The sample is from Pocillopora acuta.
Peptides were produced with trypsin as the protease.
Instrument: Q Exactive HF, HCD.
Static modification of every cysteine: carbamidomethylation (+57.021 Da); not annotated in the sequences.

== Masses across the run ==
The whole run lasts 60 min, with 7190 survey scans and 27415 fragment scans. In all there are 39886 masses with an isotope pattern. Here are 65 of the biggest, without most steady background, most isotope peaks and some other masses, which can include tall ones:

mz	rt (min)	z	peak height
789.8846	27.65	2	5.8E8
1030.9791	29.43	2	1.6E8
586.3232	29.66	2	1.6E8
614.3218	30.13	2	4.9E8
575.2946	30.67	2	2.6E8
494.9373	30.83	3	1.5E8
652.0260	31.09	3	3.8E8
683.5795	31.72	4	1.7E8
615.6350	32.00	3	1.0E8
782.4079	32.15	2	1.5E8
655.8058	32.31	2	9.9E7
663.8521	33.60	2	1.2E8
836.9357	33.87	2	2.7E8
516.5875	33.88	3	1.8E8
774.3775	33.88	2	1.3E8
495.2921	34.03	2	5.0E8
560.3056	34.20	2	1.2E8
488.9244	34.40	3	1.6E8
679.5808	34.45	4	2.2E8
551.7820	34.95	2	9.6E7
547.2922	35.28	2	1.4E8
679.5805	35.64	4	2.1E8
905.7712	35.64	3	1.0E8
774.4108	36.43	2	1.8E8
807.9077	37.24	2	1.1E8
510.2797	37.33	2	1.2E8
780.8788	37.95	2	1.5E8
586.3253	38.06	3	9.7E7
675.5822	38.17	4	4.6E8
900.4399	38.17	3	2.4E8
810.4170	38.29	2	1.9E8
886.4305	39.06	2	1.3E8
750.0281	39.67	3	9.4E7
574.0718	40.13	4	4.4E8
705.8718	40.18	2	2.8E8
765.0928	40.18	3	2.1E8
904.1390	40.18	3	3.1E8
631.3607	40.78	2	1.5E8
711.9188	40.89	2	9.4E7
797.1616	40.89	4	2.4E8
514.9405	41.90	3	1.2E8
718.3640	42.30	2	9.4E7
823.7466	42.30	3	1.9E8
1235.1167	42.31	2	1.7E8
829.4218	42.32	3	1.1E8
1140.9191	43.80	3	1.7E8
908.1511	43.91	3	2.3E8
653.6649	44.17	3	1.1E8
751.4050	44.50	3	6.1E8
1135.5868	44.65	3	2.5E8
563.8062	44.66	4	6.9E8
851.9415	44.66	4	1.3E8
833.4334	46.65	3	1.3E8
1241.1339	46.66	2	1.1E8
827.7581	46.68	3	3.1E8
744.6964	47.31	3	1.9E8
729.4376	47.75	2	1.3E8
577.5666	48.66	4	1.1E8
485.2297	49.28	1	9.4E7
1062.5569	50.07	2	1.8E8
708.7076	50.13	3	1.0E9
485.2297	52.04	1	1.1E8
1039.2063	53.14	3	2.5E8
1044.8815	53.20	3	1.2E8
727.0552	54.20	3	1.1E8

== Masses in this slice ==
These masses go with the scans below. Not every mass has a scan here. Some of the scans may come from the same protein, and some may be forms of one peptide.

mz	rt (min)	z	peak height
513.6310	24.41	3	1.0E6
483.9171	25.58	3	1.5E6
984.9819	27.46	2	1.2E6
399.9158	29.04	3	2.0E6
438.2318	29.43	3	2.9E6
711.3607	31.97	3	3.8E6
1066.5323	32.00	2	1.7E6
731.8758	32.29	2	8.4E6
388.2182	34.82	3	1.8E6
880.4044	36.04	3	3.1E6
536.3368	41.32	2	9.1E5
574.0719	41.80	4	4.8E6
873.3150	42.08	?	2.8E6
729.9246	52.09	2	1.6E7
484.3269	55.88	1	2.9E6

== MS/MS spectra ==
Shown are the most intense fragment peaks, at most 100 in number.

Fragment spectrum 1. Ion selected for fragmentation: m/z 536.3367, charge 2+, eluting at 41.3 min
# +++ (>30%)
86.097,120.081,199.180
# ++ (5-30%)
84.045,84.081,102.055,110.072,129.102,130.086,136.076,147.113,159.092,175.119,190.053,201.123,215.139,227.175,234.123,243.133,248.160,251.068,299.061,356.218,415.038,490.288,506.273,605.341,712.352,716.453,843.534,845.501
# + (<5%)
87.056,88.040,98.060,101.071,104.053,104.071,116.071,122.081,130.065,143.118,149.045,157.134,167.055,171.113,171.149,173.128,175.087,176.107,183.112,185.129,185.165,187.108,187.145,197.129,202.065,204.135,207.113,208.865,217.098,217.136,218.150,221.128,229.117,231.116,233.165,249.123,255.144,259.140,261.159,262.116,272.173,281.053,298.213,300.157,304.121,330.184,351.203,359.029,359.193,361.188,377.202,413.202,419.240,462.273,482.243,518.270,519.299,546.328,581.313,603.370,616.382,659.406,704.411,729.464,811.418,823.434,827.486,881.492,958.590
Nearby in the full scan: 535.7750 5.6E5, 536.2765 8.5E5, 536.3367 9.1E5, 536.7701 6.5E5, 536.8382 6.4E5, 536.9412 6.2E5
Identified fragments:
147.113: y1 +K
248.160: y2 +T
377.202: y3 +E
490.288: y4 +L
603.370: y5 +L
716.453: y6 +L
845.501: y7 +E
958.590: y8 +L
227.175: b2 +LL
356.218: b3 +E
129.102: y1-H2O
130.086: y1-NH3
359.193: y3-H2O
827.486: y7-H2O
199.180: a2
84.045: imm E-H2O
84.081: imm K-NH3
86.097: imm L/I
102.055: imm E
Rank 1: LLELLLETK - 0.99

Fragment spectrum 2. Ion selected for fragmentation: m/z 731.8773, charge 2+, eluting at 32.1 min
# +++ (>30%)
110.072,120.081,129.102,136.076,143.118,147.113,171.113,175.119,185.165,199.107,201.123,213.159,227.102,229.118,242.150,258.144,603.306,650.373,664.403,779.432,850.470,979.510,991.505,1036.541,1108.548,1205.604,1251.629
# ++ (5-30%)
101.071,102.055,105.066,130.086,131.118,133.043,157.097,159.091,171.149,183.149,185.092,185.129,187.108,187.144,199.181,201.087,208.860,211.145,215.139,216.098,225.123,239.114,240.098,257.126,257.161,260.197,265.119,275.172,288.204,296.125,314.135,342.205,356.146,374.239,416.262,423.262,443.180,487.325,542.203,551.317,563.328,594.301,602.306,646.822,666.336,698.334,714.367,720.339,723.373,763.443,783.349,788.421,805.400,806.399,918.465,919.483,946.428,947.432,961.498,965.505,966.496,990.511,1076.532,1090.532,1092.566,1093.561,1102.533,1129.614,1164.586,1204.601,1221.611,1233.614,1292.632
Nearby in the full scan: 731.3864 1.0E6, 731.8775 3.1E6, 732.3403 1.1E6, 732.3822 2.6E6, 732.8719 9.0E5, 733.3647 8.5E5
Identified fragments:
147.113: y1 +K
260.197: y2 +L
423.262: y3 +Y
551.317: y4 +Q
664.403: y5 +L
779.432: y6 +D
850.470: y7 +A
979.510: y8 +E
1108.548: y9 +E
1205.604: y10 +P
603.306: y10++
1292.632: y11 +S
646.822: y11++
171.113: b2 +GL
258.144: b3 +S
129.102: y1-H2O
130.086: y1-NH3
961.498: y8-H2O
1090.532: y9-H2O
594.301: y10-H2O++
143.118: a2
296.125: internal SPE-H2O
314.135: internal SPE
356.146: internal PEE
443.180: internal SPEE
101.071: imm Q
102.055: imm E
136.076: imm Y
Rank 1: GLSPEEADLQYLK - 0.99
Probable co-eluting peptide: IVSQGESLSFGAIR, charge 2, m/z 732.40; its peaks: y1 175.119, b2 213.159, y2 288.204, y4 416.262, y5 563.328, y7 763.443, y10 1036.541, y12 1251.629

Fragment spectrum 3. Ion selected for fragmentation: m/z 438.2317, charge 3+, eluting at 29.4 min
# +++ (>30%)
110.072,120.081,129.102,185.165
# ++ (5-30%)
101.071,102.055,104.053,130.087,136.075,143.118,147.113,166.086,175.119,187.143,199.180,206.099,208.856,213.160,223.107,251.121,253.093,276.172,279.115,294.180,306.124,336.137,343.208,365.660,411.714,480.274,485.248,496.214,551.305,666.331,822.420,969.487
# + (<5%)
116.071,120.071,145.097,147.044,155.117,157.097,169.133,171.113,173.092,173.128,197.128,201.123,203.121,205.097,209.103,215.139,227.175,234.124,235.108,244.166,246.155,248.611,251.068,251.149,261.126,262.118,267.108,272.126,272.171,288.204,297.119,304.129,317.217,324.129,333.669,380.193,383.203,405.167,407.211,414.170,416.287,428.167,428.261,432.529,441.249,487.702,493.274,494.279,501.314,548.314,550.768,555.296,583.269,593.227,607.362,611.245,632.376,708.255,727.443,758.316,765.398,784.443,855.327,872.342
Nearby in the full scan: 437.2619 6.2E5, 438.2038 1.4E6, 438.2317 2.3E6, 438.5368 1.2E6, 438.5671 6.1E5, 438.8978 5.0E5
Identified fragments:
175.119: y1 +R
246.155: y2 +A
343.208: y3 +P
551.305: y5 +AH
666.331: y6 +D
333.669: y6++
765.398: y7 +V
383.203: y7++
822.420: y8 +G
411.714: y8++
969.487: y9 +F
485.248: y9++
550.768: y10++ +M
213.160: b2 +LV
185.165: a2
129.102: internal GV-CO
157.097: internal GV
205.097: internal FG
209.103: internal AH
251.121: internal MF-CO
272.126: internal GVD
279.115: internal MF
324.129: internal DAH
336.137: internal MFG
104.053: imm M
110.072: imm H
120.081: imm F
Rank 1: LVMFGVDAHPAR - 0.99

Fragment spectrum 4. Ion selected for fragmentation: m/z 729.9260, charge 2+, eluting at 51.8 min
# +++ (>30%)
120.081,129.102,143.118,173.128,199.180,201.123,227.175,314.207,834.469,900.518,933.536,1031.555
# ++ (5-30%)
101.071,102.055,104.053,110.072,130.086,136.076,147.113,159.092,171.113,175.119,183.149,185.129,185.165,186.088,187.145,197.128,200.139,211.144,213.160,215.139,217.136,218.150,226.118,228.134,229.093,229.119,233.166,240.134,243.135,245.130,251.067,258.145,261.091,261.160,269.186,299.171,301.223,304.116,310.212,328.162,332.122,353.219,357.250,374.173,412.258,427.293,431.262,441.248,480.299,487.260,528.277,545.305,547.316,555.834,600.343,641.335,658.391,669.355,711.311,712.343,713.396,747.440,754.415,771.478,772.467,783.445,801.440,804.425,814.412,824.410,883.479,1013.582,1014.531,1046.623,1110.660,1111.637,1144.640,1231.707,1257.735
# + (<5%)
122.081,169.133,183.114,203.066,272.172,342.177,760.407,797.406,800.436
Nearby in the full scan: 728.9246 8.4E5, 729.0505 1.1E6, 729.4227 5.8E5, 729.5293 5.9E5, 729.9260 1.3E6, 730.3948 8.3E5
Identified fragments: none made
Rank 1: unassigned

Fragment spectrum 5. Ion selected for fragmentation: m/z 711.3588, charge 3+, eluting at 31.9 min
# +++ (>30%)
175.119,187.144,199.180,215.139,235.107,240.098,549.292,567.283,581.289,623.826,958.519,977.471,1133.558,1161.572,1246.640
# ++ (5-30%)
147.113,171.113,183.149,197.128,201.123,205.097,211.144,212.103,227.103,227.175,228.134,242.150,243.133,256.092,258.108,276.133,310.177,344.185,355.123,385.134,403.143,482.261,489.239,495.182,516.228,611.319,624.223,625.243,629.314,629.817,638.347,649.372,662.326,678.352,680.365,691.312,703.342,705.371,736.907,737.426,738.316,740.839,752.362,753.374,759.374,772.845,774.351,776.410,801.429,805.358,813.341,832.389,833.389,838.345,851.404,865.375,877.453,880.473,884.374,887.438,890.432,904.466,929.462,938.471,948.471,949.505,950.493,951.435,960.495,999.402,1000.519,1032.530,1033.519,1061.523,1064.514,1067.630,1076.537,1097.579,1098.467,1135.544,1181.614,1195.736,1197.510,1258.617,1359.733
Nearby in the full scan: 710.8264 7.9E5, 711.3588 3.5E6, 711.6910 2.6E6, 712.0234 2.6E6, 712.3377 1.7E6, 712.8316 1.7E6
Identified fragments:
147.113: y1 +K
310.177: y2 +Y
482.261: y4 +AT
638.347: y6 +GV
753.374: y7 +D
890.432: y8 +H
977.471: y9 +S
489.239: y9++
1076.537: y10 +V
1133.558: y11 +G
567.283: y11++
1246.640: y12 +I
623.826: y12++
1359.733: y13 +L
680.365: y13++
736.907: y14++ +I
801.429: y15++ +E
880.473: y17++ +GT
258.108: b2 +EQ
929.462: y18-NH3++
240.098: b2-H2O
355.123: b3-H2O
228.134: internal GVA
403.143: internal DGTE
Rank 1: EQDGTEILIGVSHDGVATYK - 0.90
Probable co-eluting peptide: DFPLLM[Oxidation]SHYER, charge 2, m/z 712.33; its peaks: y1 175.119, y5 691.312, y6 838.345, y7 951.435, y8 1064.514, y9 1161.572

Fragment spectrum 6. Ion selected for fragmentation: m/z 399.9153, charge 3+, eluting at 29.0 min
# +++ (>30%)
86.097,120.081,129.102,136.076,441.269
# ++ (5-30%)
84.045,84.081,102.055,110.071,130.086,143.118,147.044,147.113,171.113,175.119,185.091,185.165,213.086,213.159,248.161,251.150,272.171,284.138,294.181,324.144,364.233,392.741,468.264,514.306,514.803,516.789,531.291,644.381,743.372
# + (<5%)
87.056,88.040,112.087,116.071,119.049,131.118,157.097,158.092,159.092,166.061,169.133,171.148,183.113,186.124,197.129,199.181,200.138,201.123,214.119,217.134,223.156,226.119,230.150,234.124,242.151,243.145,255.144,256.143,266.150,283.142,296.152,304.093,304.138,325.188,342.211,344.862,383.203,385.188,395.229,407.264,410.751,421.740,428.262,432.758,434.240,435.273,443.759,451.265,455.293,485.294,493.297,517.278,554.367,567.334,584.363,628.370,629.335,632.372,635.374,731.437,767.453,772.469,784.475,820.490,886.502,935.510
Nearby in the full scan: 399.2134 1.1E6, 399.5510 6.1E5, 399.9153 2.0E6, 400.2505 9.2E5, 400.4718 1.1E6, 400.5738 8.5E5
Identified fragments:
147.113: y1 +K
248.161: y2 +T
434.240: y3 +W
531.291: y4 +P
266.150: y4++
644.381: y5 +I
772.469: y6 +K
443.759: y7++ +N
493.297: y8++ +V
213.159: b2 +LV
554.367: b5 +VNK
129.102: y1-H2O
130.086: y1-NH3
230.150: y2-H2O
116.071: y2-NH3++
185.165: a2
342.211: internal VNK
385.188: internal PWT
84.081: imm K-NH3
86.097: imm L/I
87.056: imm N
159.092: imm W
Rank 1: LVVNKIPWTK - 0.99

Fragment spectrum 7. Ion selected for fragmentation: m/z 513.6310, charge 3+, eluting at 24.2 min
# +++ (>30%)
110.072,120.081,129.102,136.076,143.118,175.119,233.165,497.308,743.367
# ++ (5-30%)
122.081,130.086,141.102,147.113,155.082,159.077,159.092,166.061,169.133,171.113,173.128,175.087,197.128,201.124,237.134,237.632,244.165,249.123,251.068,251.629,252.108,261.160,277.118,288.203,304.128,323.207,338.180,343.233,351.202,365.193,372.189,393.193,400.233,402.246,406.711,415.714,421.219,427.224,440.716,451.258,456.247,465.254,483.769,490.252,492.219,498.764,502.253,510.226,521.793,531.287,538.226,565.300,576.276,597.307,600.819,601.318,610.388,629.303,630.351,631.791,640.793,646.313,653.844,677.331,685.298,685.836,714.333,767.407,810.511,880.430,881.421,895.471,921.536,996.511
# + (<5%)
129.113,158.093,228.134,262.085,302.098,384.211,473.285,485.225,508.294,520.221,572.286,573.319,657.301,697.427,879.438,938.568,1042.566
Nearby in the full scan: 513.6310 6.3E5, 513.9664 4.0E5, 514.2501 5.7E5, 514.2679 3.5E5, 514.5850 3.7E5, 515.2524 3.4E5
Identified fragments:
147.113: y1 +K
343.233: y3 +PV
497.308: y5 +PG
610.388: y6 +L
810.511: y8 +TV
938.568: y9 +Q
252.108: b2 +HN
365.193: b3 +I
502.253: b4 +H
251.629: b4++
601.318: b5 +V
415.714: b7++ +QT
465.254: b8++ +V
1042.566: b9 +L
521.793: b9++
129.102: y1-H2O
130.086: y1-NH3
921.536: y9-NH3
485.225: b4-NH3
406.711: b7-H2O++
456.247: b8-H2O++
351.202: internal PGPV
110.072: imm H
Rank 1: HNIHVQTVLPGPVK - 0.99
Probable co-eluting peptide: LFEGDVHPDENIR, charge 3, m/z 514.25; its peaks: y1 175.119, b2 261.160, y2 288.203, y3 402.246, y4 531.287, y5 646.313, y6 743.367, y7 880.430

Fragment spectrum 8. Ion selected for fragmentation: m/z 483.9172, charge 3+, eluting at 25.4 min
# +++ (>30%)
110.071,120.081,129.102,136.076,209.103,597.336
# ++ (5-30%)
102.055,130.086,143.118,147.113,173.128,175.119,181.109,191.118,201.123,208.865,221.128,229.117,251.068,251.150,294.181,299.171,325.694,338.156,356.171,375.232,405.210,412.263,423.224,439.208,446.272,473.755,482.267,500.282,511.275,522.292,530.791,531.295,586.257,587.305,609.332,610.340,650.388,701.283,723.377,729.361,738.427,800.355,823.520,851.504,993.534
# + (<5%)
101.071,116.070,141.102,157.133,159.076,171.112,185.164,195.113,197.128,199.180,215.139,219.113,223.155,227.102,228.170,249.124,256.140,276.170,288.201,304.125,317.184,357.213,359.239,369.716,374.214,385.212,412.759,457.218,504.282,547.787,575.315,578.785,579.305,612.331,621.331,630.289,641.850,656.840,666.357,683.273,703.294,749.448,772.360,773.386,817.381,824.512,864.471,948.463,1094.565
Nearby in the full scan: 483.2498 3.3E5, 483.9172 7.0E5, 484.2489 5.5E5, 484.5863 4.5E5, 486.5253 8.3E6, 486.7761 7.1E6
Identified fragments:
147.113: y1 +K
294.181: y2 +F
423.224: y3 +E
522.292: y4 +V
650.388: y5 +K
325.694: y5++
749.448: y6 +V
375.232: y6++
864.471: y7 +D
993.534: y8 +E
1094.565: y9 +T
547.787: y9++
621.331: y10++ +F
656.840: y11++ +A
209.103: b2 +HA
356.171: b3 +F
457.218: b4 +T
229.117: b4++
586.257: b5 +E
701.283: b6 +D
800.355: b7 +V
578.785: b10++ +KVE
129.102: y1-H2O
130.086: y1-NH3
276.170: y2-H2O
405.210: y3-H2O
504.282: y4-H2O
317.184: y5-NH3++
338.156: b3-H2O
439.208: b4-H2O
683.273: b6-H2O
181.109: a2
772.360: a7
191.118: internal AF-CO
219.113: internal AF
221.128: internal FT-CO
228.170: internal VK
249.124: internal FT
357.213: internal KVE
102.055: imm E
110.071: imm H
120.081: imm F
Rank 1: HAFTEDVKVEFK - 0.99

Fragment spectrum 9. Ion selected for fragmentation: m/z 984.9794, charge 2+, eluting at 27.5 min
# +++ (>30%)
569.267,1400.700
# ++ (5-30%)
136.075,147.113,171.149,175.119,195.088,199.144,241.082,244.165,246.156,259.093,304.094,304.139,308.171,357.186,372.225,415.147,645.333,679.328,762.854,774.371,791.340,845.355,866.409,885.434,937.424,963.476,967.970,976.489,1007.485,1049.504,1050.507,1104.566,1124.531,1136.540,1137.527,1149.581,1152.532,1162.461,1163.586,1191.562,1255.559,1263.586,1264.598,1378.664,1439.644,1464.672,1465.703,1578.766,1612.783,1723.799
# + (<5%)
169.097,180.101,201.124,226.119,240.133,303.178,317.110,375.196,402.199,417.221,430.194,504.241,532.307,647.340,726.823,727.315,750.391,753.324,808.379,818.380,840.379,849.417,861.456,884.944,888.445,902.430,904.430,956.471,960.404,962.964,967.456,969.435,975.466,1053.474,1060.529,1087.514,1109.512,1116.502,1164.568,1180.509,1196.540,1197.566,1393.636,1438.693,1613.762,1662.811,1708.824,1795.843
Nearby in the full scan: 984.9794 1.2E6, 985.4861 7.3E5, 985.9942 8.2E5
Identified fragments:
175.119: y1 +R
246.156: y2 +A
375.196: y3 +E
504.241: y4 +E
904.430: y8
1104.566: y10 +TV
1400.700: y13 +PQA
1612.783: y15 +PD
884.944: y16++ +R
357.186: b3 +AER
569.267: b5 +PD
1723.799: b16
1087.514: y10-NH3
Rank 1: AERPDPQATVTAVEEEAR - 0.99

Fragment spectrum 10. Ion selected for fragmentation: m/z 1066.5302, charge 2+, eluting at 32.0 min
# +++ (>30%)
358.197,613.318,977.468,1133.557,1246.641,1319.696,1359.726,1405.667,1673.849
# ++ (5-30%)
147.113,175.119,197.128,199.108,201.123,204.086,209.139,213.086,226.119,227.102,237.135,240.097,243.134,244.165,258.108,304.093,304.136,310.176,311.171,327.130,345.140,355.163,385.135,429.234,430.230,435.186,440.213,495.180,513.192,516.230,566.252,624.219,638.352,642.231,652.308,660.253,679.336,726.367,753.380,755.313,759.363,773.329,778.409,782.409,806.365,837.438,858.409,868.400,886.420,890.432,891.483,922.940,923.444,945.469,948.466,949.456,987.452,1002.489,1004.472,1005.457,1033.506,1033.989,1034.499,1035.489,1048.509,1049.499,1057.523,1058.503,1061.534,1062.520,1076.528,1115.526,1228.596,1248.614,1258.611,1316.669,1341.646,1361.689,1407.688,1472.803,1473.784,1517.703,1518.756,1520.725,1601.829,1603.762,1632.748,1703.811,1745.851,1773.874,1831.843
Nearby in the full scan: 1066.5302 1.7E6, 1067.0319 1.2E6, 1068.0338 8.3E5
Same neutral mass as scan 5, in a different charge state and at about the same time. Shared peaks include that scan's y6, y7, y8, y9, y10, y11, y12 and y13.
Identified fragments:
147.113: y1 +K
310.176: y2 +Y
638.352: y6
753.380: y7 +D
890.432: y8 +H
977.468: y9 +S
1076.528: y10 +V
1133.557: y11 +G
1246.641: y12 +I
1359.726: y13 +L
1472.803: y14 +I
1601.829: y15 +E
258.108: b2 +EQ
660.253: b6
773.329: b7 +I
886.420: b8 +L
240.097: b2-H2O
513.192: b5-H2O
642.231: b6-H2O
755.313: b7-H2O
868.400: b8-H2O
1703.811: b17-H2O
345.140: a3
1057.523: parent-H2O++
Rank 1: EQDGTEILIGVSHDGVATYK - 0.99

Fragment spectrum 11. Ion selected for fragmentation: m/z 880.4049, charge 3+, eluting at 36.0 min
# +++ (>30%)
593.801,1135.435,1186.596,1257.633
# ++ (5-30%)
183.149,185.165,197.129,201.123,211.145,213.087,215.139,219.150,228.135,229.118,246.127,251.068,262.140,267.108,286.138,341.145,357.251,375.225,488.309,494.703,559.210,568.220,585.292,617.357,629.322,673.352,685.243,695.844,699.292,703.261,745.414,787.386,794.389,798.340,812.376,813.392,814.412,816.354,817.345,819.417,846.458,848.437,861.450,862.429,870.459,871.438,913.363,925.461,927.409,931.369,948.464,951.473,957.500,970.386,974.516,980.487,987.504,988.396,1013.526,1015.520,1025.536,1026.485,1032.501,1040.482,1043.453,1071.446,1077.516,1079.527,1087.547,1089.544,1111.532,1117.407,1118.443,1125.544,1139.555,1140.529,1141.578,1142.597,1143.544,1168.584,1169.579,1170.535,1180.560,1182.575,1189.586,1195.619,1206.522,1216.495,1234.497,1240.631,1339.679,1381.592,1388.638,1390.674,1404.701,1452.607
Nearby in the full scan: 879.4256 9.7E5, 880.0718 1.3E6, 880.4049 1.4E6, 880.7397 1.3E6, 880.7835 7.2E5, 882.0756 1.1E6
Identified fragments:
262.140: y2 +DK
375.225: y3 +L
488.309: y4 +L
617.357: y5 +E
745.414: y6 +Q
846.458: y7 +T
974.516: y8 +Q
1089.544: y9 +D
1186.596: y10 +P
593.801: y10++
1257.633: y11 +A
629.322: y11++
1404.701: y12 +F
267.108: b2 +EH
703.261: b6
816.354: b7 +L
931.369: b8 +D
988.396: b9 +G
494.703: b9++
1135.435: b10 +M[Oxidation]
568.220: b10++
1234.497: b11 +V
1381.592: b12 +F
1452.607: b13 +A
957.500: y8-NH3
1168.584: y10-H2O
1169.579: y10-NH3
585.292: y10-NH3++
798.340: b7-H2O
913.363: b8-H2O
970.386: b9-H2O
1071.446: b10-CH4SO
559.210: b10-H2O++
1216.495: b11-H2O
201.123: internal LD-CO
213.087: internal PD
229.118: internal LD
286.138: internal LDG
341.145: internal PDQ
699.292: internal PDQTQE
Rank 1: EHGTDYLDGM[Oxidation]VFAPDQTQELLDK selected as M+1 - 0.99

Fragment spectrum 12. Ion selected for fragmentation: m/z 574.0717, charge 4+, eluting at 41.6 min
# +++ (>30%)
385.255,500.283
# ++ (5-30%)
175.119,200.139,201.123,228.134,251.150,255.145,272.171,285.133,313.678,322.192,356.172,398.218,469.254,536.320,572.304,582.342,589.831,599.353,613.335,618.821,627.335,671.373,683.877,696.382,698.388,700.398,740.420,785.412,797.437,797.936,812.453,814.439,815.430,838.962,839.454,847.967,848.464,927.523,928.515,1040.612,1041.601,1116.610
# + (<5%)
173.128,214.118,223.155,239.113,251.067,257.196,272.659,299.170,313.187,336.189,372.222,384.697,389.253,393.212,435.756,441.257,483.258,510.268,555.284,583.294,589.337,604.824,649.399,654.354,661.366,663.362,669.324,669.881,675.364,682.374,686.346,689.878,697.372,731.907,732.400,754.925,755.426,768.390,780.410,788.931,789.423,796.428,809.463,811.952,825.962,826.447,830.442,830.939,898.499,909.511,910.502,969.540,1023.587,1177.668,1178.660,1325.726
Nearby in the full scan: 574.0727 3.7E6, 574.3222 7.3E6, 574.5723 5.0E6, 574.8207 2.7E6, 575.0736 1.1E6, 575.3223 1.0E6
Identified fragments: none made
Rank 1: no reliable match

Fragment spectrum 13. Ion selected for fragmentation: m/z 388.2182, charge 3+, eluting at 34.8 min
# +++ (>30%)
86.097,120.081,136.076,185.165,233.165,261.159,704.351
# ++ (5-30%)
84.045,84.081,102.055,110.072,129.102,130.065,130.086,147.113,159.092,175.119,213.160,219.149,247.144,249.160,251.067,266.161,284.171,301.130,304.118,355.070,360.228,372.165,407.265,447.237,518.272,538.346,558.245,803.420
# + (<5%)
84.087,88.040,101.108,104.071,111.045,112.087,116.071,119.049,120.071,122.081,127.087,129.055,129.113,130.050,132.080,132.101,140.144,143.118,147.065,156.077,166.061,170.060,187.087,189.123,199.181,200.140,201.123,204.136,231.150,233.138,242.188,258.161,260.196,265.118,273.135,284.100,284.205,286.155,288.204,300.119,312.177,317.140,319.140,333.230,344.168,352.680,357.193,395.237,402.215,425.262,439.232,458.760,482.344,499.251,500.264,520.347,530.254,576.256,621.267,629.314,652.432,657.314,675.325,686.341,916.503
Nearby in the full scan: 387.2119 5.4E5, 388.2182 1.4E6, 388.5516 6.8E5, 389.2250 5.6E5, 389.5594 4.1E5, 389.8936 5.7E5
Identified fragments:
147.113: y1 +K
284.171: y2 +H
447.237: y3 +Y
518.272: y4 +A
704.351: y5 +W
352.680: y5++
803.420: y6 +V
402.215: y6++
916.503: y7 +L
458.760: y7++
247.144: b2 +VF
360.228: b3 +L
129.102: y1-H2O
130.086: y1-NH3
266.161: y2-H2O
500.264: y4-H2O
344.168: y5-NH3++
219.149: a2
185.165: internal LV-CO
213.160: internal LV
233.165: internal FL-CO
258.161: internal VW-CO
261.159: internal FL
273.135: internal YH-CO
286.155: internal VW
301.130: internal YH
357.193: internal VWA
372.165: internal AYH
558.245: internal WAYH
84.081: imm K-NH3
86.097: imm L/I
101.108: imm K
110.072: imm H
120.081: imm F
136.076: imm Y
159.092: imm W
Rank 1: VFLVWAYHK - 0.99

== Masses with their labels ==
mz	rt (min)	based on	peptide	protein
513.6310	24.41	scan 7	HNIHVQTVLPGPVK	a variant or close relative of Dehydrogenase/reductase SDR family member 7 (A0A3M6U6M9)
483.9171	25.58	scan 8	HAFTEDVKVEFK	Dehydrogenase/reductase SDR family member 7 (A0A3M6U6M9)
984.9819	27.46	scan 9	AERPDPQATVTAVEEEAR	FERM domain-containing protein (A0AAU9WAT4)
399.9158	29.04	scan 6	LVVNKIPWTK	FERM domain-containing protein (A0AAU9WAT4)
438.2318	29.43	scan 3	LVMFGVDAHPAR	FERM domain-containing protein (A0AAU9WAT4)
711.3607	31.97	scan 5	EQDGTEILIGVSHDGVATYK	FERM domain-containing protein (A0AAU9WAT4)
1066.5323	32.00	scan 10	EQDGTEILIGVSHDGVATYK	FERM domain-containing protein (A0AAU9WAT4)
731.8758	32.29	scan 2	GLSPEEADLQYLK	FERM domain-containing protein (A0AAU9WAT4)
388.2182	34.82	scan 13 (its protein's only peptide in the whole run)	VFLVWAYHK	DOMON domain-containing protein (A0A3M6U812) (rests on one peptide)
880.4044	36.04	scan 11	EHGTDYLDGM[Oxidation]VFAPDQTQELLDK selected as M+1	FERM domain-containing protein (A0AAU9WAT4)
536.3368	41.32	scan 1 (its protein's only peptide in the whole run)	LLELLLETK	Ion transport domain-containing protein (A0A3M6TXP4) (rests on one peptide)
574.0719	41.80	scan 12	no label	-
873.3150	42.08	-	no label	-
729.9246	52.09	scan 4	no label	-
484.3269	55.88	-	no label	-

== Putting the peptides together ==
- Scans 2, 3, 5, 6, 9, 10 and 11: 6 peptides of FERM domain-containing protein (PMEA_00003672, A0AAU9WAT4, Pocillopora meandrina). These scans cover residues 164-186, 196-208, 214-245, 248-257 and 461-478 of its 974 residues.
- Scans 7 and 8: 2 peptides of Dehydrogenase/reductase SDR family member 7 (pdam_00014432, A0A3M6U6M9, Pocillopora damicornis) or of its close relatives.